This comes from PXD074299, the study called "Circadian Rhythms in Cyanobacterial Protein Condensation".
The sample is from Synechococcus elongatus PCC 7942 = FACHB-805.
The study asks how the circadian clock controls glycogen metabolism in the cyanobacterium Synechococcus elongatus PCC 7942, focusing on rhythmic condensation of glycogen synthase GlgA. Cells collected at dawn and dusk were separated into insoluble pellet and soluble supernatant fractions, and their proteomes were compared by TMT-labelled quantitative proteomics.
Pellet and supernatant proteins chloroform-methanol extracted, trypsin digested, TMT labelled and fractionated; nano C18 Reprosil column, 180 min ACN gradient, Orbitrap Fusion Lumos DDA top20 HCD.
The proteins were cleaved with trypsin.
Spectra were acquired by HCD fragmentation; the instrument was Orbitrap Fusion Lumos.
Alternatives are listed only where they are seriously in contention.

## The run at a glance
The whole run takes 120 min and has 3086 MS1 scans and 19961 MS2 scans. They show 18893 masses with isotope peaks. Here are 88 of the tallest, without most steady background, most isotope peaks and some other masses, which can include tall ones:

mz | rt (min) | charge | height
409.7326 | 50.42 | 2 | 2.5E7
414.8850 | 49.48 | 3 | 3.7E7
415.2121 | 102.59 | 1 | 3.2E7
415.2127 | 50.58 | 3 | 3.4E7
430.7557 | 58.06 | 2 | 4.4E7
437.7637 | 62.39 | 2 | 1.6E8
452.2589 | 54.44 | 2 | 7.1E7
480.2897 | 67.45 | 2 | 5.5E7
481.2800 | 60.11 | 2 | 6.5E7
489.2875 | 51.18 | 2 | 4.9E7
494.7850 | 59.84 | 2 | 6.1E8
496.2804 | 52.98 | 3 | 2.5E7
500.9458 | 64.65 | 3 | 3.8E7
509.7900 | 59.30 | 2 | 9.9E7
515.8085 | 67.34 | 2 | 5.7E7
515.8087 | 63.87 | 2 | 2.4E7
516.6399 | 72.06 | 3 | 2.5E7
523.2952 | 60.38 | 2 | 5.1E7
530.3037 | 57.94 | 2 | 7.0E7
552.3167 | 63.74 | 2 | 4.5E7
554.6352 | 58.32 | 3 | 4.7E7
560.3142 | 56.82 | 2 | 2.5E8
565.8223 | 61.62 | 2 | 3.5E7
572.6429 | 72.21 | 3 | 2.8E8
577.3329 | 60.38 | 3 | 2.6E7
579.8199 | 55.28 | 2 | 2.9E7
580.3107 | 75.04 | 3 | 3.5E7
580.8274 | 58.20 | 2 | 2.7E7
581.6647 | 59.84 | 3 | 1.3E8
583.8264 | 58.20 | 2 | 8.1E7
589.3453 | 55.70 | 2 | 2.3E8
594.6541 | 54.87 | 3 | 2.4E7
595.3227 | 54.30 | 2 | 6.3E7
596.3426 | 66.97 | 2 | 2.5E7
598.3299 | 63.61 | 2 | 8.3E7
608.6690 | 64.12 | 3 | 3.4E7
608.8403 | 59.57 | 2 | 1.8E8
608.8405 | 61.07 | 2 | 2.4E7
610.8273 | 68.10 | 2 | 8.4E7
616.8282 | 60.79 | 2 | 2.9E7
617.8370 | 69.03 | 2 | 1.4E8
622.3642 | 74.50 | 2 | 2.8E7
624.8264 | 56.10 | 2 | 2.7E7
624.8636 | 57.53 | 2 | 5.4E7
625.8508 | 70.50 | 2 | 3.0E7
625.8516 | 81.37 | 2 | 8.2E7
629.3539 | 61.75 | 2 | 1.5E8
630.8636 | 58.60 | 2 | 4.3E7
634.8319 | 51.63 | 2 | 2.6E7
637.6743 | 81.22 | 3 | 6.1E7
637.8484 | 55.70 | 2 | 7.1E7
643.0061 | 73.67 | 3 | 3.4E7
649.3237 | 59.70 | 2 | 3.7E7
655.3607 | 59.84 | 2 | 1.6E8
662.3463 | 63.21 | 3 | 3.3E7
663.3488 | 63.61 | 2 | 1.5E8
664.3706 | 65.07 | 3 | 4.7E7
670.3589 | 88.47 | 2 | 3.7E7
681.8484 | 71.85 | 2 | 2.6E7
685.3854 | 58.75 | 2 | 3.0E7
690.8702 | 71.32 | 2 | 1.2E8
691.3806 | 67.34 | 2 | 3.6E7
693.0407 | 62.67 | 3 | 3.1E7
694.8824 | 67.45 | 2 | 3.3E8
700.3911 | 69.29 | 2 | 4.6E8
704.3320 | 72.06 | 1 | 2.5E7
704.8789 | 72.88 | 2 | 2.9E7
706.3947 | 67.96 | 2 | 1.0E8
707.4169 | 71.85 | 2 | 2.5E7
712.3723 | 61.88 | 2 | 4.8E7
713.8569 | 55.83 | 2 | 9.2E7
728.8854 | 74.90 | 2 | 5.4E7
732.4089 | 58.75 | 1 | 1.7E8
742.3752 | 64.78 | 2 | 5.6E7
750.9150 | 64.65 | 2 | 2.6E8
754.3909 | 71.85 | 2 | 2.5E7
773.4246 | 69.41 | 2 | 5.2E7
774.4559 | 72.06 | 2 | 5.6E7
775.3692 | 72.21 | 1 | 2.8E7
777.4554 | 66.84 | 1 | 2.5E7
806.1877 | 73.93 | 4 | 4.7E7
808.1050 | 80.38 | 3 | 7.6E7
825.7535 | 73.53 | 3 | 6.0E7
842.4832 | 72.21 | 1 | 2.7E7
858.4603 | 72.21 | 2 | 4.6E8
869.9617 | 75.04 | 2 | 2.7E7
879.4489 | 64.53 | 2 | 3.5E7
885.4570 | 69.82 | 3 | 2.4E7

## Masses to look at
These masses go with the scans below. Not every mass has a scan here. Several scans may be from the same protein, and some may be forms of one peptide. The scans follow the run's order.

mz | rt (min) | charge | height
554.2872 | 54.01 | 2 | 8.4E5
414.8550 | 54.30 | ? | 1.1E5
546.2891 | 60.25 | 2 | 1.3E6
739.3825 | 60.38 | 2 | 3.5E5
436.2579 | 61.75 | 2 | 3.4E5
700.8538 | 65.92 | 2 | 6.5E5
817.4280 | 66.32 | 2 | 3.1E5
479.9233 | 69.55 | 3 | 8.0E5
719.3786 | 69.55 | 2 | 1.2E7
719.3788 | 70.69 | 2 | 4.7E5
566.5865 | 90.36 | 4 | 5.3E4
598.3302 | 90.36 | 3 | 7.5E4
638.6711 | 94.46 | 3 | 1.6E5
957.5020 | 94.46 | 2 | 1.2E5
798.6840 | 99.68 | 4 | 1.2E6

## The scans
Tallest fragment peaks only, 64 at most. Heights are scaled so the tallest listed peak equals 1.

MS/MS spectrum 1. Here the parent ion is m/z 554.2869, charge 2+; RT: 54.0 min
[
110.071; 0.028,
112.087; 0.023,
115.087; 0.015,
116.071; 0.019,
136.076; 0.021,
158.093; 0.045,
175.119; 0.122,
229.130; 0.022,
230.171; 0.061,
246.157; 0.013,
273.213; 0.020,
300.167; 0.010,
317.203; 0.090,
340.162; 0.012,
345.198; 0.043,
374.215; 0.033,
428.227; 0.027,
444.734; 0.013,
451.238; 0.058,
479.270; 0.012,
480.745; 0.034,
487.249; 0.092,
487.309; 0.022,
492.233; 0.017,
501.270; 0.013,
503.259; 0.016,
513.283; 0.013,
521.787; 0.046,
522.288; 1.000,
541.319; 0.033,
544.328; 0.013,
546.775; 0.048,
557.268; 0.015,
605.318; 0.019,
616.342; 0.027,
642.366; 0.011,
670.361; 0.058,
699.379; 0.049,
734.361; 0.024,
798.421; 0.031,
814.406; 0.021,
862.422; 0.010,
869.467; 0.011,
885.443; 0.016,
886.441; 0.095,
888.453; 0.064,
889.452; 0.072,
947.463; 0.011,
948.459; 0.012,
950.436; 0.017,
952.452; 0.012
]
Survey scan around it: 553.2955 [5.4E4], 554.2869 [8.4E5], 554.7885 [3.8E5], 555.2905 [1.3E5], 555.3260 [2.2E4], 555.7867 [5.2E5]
Proposed peptide: [TMT6plex]-DM[Oxidation]LEQAR (0.99)
From: Alpha-mannosidase (Synpcc7942_1703, Q31MI6)
Matched peaks:
R-17 immonium	112.087
y1-17	158.093
y1	175.119
y2-17	229.130
tag ion	230.171
y2	246.157
a1	317.203
b1	345.198
y3	374.215
b2	492.233
y4	503.259
precursor-64^2+	522.288
b3-64	541.319
b3	605.318
y5	616.342
b4-64	670.361
y6-64	699.379
b4	734.361
b5-64	798.421
b5	862.422
b6-64	869.467

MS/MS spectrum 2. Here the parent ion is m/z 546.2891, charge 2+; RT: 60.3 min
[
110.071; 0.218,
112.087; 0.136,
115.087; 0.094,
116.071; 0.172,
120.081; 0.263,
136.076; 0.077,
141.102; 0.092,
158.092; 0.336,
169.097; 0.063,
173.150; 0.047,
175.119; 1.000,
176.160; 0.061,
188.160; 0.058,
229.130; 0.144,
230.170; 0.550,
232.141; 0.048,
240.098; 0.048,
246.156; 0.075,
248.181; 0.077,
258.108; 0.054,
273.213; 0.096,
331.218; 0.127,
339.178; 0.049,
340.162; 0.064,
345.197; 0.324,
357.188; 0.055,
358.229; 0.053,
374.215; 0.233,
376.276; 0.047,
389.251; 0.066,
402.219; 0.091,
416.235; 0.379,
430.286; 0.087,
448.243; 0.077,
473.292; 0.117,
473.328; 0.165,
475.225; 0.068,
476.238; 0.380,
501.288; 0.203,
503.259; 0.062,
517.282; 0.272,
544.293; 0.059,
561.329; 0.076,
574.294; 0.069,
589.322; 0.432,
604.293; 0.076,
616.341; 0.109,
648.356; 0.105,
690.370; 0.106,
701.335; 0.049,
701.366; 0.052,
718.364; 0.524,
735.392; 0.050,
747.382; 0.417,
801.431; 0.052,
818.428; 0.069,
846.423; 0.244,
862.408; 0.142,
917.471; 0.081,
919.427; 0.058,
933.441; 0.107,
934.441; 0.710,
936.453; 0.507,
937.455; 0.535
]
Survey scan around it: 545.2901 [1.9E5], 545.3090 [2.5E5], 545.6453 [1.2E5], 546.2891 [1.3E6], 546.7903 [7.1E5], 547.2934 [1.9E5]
Compared with scan 1, the neutral mass is about 16.00 Da lighter. The peaks in common include scan 1's b1, y1, y2, y3, y4 and y5. Shifted by that mass: that scan's b2 to 476.238, b3 to 589.322, b4 to 718.364, b5 to 846.423.
Proposed peptide: [TMT6plex]-DMLEQAR (0.99)
From: Alpha-mannosidase (Synpcc7942_1703, Q31MI6)
Matched peaks:
R-17 immonium	112.087
y1-17	158.092
y1	175.119
y2-17	229.130
tag ion	230.170
internal EQ-18	240.098
y2	246.156
internal EQ	258.108
b1	345.197
y3-17	357.188
y3	374.215
a2	448.243
b2	476.238
y4	503.259
a3	561.329
b3	589.322
y5	616.341
a4	690.370
b4	718.364
y6	747.382
a5	818.428
b5	846.423

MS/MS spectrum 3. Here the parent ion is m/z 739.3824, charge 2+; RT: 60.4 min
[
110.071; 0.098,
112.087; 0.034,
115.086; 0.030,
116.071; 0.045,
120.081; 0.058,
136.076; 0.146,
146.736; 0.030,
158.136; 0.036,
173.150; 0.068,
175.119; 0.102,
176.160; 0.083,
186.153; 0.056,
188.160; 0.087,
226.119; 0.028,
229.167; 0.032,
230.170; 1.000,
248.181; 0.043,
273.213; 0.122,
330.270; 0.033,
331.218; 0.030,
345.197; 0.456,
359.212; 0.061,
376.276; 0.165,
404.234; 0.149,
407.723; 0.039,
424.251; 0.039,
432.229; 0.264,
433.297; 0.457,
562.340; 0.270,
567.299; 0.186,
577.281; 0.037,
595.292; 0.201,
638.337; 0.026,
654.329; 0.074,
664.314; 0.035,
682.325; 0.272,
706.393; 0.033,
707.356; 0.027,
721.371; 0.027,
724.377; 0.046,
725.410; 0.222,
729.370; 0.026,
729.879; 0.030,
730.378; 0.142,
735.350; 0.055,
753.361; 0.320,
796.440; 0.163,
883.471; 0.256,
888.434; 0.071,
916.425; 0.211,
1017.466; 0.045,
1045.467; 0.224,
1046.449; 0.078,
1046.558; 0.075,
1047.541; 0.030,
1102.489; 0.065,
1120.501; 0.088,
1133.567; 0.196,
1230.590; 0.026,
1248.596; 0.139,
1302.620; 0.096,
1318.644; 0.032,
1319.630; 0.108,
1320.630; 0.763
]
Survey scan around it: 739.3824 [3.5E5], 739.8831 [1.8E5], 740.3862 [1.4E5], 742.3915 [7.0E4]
Proposed peptide: [TMT6plex]-DSYSAYQ[Deamidated]GK[TMT6plex] (0.99)
From: thioredoxin-dependent peroxiredoxin (Synpcc7942_2180, Q31L59)
Matched peaks:
Y immonium	136.076
tag ion	230.170
b1	345.197
y1	376.276
a2	404.234
b2	432.229
y2	433.297
y3	562.340
b3-18	577.281
b3	595.292
a4	654.329
b4-18	664.314
b4	682.325
y4	725.410
precursor-18^2+	730.378
b5-18	735.350
b5	753.361
y5	796.440
y6	883.471
a6	888.434
b6	916.425
a7	1017.466
b7	1045.467
b8	1102.489
y8	1133.567

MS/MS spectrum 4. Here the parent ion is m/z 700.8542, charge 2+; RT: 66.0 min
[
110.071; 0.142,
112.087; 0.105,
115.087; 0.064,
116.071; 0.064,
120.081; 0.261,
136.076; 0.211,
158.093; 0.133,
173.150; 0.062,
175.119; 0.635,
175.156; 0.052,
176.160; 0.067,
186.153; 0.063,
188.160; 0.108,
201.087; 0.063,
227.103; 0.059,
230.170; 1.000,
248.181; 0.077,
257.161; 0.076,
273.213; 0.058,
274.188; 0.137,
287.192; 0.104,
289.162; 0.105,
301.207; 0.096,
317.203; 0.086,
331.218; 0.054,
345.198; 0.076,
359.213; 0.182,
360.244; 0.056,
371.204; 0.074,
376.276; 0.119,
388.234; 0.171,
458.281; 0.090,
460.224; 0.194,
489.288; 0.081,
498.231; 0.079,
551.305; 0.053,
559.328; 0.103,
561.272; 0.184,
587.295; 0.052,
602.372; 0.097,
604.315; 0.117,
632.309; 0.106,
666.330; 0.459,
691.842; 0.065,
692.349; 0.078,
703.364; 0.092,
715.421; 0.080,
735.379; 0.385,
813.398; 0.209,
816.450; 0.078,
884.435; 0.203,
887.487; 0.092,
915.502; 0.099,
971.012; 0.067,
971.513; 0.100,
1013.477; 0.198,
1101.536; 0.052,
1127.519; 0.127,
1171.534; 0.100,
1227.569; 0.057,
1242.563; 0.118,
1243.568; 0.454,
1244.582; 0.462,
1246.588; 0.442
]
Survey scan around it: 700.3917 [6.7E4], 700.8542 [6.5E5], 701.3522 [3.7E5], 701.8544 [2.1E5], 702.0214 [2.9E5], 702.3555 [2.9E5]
Proposed peptide: [TMT6plex]-GTYDFAENVR (0.99)
From: Uncharacterized protein (Synpcc7942_0213, Q31RS4)
Matched peaks:
R-17 immonium	112.087
F immonium	120.081
Y immonium	136.076
y1-17	158.093
y1	175.119
tag ion	230.170
y2-17	257.161
y2	274.188
b1	287.192
a2	360.244
y3-17	371.204
y8-18^2+	498.231
b3	551.305
b4	666.330
precursor-18^2+	691.842
precursor-18^2+ isotope	692.349
y6	735.379
b5	813.398
b6	884.435
b7	1013.477
b8	1127.519

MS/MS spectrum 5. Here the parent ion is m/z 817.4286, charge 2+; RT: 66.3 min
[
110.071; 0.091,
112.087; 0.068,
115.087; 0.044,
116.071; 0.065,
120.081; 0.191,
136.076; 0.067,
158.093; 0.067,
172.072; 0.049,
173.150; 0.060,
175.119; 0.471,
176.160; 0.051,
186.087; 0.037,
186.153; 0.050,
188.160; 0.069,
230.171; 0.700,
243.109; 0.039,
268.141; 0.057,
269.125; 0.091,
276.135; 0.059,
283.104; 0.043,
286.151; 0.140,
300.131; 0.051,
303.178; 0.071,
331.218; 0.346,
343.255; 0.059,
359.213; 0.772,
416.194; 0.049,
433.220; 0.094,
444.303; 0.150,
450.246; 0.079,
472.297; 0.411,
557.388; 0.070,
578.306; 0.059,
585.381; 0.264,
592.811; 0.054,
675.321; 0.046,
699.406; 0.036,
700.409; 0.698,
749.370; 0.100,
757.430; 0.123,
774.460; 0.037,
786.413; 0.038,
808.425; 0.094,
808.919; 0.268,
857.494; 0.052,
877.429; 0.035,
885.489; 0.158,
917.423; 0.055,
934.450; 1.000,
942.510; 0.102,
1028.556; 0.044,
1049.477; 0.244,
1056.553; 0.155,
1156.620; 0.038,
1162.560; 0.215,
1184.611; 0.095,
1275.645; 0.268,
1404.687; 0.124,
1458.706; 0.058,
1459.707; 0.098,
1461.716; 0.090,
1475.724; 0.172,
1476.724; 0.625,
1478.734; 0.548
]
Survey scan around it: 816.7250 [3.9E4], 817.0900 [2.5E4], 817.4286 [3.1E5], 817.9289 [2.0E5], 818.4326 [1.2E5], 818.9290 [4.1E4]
Proposed peptide: [TMT6plex]-ELLDGQGNQFQR (0.99)
From: Alpha-mannosidase (Synpcc7942_1703, Q31MI6)
Matched peaks:
R-17 immonium	112.087
F immonium	120.081
y1-17	158.093
internal GN	172.072
y1	175.119
internal GQ	186.087
tag ion	230.171
internal NQ	243.109
internal QF	276.135
y2-17	286.151
internal QGN	300.131
y2	303.178
a1	331.218
b1	359.213
y3-17	433.220
a2	444.303
y3	450.246
b2	472.297
a3	557.388
y4	578.306
b3	585.381
y5-17	675.321
b4	700.409
y6	749.370
b5	757.430
precursor-18^2+	808.425
precursor-17^2+	808.919
a6	857.494
y7	877.429
b6	885.489
y8-17	917.423
y8	934.450
b7	942.510
a8	1028.556
y9	1049.477
b8	1056.553
a9	1156.620
y10	1162.560
b9	1184.611
y11	1275.645

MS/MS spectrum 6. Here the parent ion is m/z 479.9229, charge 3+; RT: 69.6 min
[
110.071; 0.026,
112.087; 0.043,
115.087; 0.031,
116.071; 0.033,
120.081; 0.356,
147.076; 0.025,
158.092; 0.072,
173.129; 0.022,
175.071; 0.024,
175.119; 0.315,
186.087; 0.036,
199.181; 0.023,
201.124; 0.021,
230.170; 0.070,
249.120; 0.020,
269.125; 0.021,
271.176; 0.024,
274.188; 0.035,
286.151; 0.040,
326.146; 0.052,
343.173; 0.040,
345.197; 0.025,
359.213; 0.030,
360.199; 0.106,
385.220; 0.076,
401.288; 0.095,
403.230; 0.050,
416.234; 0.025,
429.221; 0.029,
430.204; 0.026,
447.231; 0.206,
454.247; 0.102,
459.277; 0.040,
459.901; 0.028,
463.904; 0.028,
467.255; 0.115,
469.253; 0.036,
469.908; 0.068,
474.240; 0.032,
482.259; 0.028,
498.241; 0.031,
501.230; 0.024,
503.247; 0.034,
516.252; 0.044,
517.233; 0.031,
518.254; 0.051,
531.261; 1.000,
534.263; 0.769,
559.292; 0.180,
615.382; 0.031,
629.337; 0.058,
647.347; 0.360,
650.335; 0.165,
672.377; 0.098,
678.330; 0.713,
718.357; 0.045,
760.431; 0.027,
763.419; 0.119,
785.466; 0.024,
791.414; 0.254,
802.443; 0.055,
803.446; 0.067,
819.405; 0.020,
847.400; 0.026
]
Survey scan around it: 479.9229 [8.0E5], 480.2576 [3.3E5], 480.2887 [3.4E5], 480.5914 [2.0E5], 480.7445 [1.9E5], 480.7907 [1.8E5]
Proposed peptide: [TMT6plex]-EGDFLLSSGQR (0.99)
From: Orotate phosphoribosyltransferase (pyrE, Q31JZ7)
Matched peaks:
R-17 immonium	112.087
F immonium	120.081
internal SS-28	147.076
y1-17	158.092
internal LS-28	173.129
internal SS	175.071
y1	175.119
internal GQ	186.087
internal LS	201.124
tag ion	230.170
y2-17	286.151
y3-17	343.173
b1	359.213
y3	360.199
b2	416.234
y4-18	429.221
y4-17	430.204
y4	447.231
y5-18	516.252
y5-17	517.233
b3	531.261
y5	534.263
y6-18	629.337
y6	647.347
a4	650.335
b4	678.330
y7	760.431
a5	763.419
b5	791.414

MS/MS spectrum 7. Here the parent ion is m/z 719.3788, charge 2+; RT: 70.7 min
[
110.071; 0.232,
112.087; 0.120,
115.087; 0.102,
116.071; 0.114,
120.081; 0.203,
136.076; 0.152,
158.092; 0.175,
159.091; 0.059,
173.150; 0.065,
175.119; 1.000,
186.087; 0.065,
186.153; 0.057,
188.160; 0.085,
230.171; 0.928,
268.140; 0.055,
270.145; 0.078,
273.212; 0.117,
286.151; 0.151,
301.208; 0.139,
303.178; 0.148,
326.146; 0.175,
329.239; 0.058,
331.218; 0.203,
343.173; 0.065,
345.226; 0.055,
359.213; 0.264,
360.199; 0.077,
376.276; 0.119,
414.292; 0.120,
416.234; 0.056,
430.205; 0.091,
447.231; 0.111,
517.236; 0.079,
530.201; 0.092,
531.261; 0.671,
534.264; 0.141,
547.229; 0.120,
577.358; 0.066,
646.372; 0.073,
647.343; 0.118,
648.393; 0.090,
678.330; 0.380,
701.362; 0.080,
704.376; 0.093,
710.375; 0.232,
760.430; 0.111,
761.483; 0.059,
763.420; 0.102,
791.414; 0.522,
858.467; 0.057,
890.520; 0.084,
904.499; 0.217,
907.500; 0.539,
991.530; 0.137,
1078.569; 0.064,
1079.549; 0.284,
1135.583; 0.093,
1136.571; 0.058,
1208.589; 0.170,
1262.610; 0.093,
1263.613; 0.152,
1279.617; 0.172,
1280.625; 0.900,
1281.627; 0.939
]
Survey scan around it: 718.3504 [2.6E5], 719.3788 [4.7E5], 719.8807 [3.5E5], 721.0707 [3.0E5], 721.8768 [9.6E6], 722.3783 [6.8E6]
Same neutral mass as scan 6, in a different charge state. Recurring here: that scan's b4, b5, y1, y3, y4, y5, y6 and y7.
Proposed peptide: [TMT6plex]-EGDFLLSSGQR (0.99)
From: Orotate phosphoribosyltransferase (pyrE, Q31JZ7)
Matched peaks:
R-17 immonium	112.087
F immonium	120.081
y1-17	158.092
y1	175.119
internal GQ	186.087
tag ion	230.171
y2-17	286.151
y2	303.178
a1	331.218
y3-17	343.173
b1	359.213
y3	360.199
b2	416.234
y4-17	430.205
y4	447.231
y5-17	517.236
b3	531.261
y5	534.264
y6	647.343
b4	678.330
precursor-18^2+	710.375
y7	760.430
a5	763.420
b5	791.414
b6	904.499
y8	907.500
b7	991.530
b8	1078.569
y10	1079.549
b9	1135.583
b9 isotope	1136.571

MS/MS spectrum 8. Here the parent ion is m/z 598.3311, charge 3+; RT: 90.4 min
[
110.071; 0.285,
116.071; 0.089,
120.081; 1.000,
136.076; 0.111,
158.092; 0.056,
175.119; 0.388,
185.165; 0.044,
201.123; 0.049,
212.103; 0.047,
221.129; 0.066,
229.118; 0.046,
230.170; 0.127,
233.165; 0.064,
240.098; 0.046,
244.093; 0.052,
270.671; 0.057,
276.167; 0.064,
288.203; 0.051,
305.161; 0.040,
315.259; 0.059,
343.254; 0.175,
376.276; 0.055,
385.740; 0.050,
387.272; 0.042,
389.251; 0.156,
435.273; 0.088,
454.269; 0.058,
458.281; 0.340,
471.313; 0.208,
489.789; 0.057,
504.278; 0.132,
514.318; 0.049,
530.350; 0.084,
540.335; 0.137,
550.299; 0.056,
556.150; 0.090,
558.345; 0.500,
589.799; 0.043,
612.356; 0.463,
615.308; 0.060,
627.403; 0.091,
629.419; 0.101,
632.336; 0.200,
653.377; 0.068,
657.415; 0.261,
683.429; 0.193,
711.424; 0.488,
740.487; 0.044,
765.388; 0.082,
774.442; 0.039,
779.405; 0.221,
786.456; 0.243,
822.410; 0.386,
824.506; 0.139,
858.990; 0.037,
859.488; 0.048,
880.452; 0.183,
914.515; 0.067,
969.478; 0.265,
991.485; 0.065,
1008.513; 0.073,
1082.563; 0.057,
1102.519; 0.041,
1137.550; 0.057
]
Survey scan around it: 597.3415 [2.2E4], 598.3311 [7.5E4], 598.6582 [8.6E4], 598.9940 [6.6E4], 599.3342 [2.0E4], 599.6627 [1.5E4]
Proposed peptide: [TMT6plex]-IDPGVLFGSQDFIR (0.99)
From: Uroporphyrinogen decarboxylase (hemE, P16891)
Matched peaks:
F immonium	120.081
y1-17	158.092
y1	175.119
tag ion	230.170
internal QD	244.093
y2	288.203
a1	315.259
b1	343.254
y3	435.273
b2	458.281
y4	550.299
b4	612.356
a5	683.429
b5	711.424
y6	765.388
y7	822.410
b6	824.506
y8	969.478
y9	1082.563

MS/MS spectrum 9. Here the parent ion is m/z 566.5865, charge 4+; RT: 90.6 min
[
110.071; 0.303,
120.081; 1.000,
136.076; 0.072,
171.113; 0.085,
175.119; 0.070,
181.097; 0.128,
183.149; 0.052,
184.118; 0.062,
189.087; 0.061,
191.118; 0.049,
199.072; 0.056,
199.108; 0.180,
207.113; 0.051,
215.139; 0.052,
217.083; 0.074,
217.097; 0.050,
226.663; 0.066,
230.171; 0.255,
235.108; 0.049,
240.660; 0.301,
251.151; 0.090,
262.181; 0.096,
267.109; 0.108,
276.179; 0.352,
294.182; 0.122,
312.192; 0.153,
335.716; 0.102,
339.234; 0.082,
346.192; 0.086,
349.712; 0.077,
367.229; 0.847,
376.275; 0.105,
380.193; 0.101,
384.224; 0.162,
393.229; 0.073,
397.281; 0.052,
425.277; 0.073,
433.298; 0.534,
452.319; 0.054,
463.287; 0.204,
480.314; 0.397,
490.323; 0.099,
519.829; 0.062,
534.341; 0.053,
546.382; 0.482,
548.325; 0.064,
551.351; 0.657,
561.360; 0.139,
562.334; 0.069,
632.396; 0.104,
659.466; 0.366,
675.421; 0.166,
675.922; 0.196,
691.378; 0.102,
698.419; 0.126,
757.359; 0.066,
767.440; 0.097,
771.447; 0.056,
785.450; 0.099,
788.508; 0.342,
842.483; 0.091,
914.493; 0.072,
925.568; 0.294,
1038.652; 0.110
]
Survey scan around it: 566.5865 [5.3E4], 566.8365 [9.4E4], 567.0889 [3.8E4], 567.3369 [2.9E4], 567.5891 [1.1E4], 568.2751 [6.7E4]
Proposed peptide: [TMT6plex]-HLAFSEPTILHELLGK[TMT6plex] (0.99)
From: Uroporphyrinogen decarboxylase (hemE, P16891)
Matched peaks:
H immonium	110.071
F immonium	120.081
internal LG	171.113
internal PT-18	181.097
b1^2+	184.118
internal SE-28	189.087
internal SE-18	199.072
internal PT	199.108
internal FS-28	207.113
internal TI	215.139
internal SE	217.083
internal FS-18	217.097
tag ion	230.171
internal FS	235.108
b2^2+	240.660
internal LH	251.151
internal HE	267.109
b3^2+	276.179
internal PTI-18	294.182
internal PTI	312.192
a1	339.234
b4^2+	349.712
b1	367.229
y1	376.275
internal LHE	380.193
b5-18^2+	384.224
b5^2+	393.229
internal PTIL	425.277
y2	433.298
a2	452.319
y6^2+	463.287
b2	480.314
y7^2+	519.829
y3	546.382
b3	551.351
precursor-17^4+	562.334
y4	659.466
y10^2+	675.421
y10^2+ isotope	675.922
internal PTILHE	691.378
b4	698.419
b5-18	767.440
b5	785.450
y5	788.508
b6	914.493
y6	925.568
y7	1038.652

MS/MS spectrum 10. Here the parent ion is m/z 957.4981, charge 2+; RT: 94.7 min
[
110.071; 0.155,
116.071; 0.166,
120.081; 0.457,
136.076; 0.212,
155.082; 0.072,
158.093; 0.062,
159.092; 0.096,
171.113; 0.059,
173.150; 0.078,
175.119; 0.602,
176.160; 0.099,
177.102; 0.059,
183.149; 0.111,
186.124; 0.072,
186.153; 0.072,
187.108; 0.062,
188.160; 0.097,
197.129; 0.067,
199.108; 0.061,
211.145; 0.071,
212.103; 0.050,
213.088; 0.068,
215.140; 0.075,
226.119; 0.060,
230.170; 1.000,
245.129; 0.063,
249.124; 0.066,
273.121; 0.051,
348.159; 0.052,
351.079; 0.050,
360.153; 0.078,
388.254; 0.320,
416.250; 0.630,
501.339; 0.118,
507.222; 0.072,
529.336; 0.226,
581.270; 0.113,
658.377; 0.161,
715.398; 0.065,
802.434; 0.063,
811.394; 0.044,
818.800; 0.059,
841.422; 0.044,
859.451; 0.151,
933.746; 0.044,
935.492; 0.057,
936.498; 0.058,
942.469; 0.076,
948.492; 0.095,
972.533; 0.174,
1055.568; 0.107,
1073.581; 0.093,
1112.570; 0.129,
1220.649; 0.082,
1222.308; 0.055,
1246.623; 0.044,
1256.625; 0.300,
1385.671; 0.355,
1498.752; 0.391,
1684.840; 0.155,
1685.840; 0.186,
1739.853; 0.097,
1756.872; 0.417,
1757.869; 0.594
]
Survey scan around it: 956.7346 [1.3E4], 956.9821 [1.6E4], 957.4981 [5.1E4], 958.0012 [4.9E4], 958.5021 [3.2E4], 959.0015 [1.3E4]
Proposed peptide: [TMT6plex]-WIEGSGLTFLGFSDR (0.99)
From: Uncharacterized protein syc1184_c (syc1184_c, P08442)
Matched peaks:
F immonium	120.081
y1-17	158.093
W immonium	159.092
internal GL	171.113
y1	175.119
internal LT-18	197.129
internal LT	215.140
tag ion	230.170
internal TF	249.124
y2-17	273.121
y3-17	360.153
a1	388.254
b1	416.250
a2	501.339
y4-17	507.222
b2	529.336
y5	581.270
b3	658.377
b4	715.398
b5	802.434
y7	841.422
b6	859.451
y8	942.469
precursor-18^2+	948.492
b7	972.533
b8	1073.581
y10	1112.570
b9	1220.649
y12	1256.625
y13	1385.671
y14	1498.752

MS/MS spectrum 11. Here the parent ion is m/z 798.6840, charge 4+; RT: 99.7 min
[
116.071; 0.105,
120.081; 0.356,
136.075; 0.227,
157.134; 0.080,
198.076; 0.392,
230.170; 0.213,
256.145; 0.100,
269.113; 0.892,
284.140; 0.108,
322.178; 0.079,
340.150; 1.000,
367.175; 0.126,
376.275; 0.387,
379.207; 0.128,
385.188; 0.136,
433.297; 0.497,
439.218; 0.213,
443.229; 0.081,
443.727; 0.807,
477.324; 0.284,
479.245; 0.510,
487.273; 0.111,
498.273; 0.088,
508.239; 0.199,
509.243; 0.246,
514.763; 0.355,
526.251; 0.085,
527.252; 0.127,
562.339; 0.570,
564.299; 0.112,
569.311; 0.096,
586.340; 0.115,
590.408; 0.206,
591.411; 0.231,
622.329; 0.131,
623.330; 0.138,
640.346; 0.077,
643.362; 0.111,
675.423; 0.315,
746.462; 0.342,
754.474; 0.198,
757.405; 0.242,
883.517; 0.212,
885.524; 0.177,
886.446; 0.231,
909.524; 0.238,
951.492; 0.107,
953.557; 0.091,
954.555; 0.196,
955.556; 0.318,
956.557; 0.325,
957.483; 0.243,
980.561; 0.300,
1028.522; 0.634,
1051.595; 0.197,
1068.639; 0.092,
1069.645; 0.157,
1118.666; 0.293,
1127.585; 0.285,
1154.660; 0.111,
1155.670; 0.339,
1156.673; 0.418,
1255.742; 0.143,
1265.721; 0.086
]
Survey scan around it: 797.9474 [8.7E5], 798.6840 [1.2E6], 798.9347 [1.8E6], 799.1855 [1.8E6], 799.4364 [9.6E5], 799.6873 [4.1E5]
Proposed peptide: [TMT6plex]-QEVGNEAAVLGFAGAPWTLAAYAIEGK[TMT6plex] (0.99)
From: Uroporphyrinogen decarboxylase (hemE, P16891)
Matched peaks:
F immonium	120.081
Y immonium	136.075
tag ion	230.170
internal PWT-18	367.175
y1	376.275
internal PWT	385.188
y2	433.297
b2	487.273
internal PWTL	498.273
y3	562.339
b3-17	569.311
b3	586.340
internal PWTLAA	640.346
b4	643.362
y4	675.423
y5	746.462
b5	757.405
b6	886.446
y6	909.524
b7	957.483
y7	980.561
b8	1028.522
y8	1051.595
b9	1127.585
y10	1265.721

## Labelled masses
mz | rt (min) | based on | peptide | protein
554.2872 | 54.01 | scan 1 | [TMT6plex]-DM[Oxidation]LEQAR | Alpha-mannosidase (Q31MI6)
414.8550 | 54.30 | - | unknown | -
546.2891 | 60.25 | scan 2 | [TMT6plex]-DMLEQAR | Alpha-mannosidase (Q31MI6)
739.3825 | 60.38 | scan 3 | [TMT6plex]-DSYSAYQ[Deamidated]GK[TMT6plex] | thioredoxin-dependent peroxiredoxin (Q31L59)
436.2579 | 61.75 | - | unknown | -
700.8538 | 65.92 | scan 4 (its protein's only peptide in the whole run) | [TMT6plex]-GTYDFAENVR | Uncharacterized protein (Q31RS4) (rests on one peptide)
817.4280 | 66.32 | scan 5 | [TMT6plex]-ELLDGQGNQFQR | Alpha-mannosidase (Q31MI6)
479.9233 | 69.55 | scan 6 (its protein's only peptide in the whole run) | [TMT6plex]-EGDFLLSSGQR | pyrE (rests on one peptide)
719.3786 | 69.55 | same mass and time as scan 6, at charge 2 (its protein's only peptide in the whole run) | [TMT6plex]-EGDFLLSSGQR | pyrE (rests on one peptide)
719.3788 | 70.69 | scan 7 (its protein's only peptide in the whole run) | [TMT6plex]-EGDFLLSSGQR | pyrE (rests on one peptide)
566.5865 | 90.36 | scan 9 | [TMT6plex]-HLAFSEPTILHELLGK[TMT6plex] | hemE
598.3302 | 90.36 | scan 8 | [TMT6plex]-IDPGVLFGSQDFIR | hemE
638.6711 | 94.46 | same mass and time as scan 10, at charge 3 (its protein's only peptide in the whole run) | [TMT6plex]-WIEGSGLTFLGFSDR | syc1184_c (rests on one peptide)
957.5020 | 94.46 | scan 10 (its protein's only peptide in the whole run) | [TMT6plex]-WIEGSGLTFLGFSDR | syc1184_c (rests on one peptide)
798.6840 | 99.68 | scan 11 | [TMT6plex]-QEVGNEAAVLGFAGAPWTLAAYAIEGK[TMT6plex] | hemE

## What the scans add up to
- Scans 1, 2 and 5: 2 peptides of Alpha-mannosidase (Synpcc7942_1703, Q31MI6). These scans cover residues 457-463 and 714-725 of its 1025 residues.
- Scans 8, 9 and 11: 3 peptides of Uroporphyrinogen decarboxylase (hemE, P16891). These scans cover residues 134-160, 170-185 and 291-304 of its 354 residues.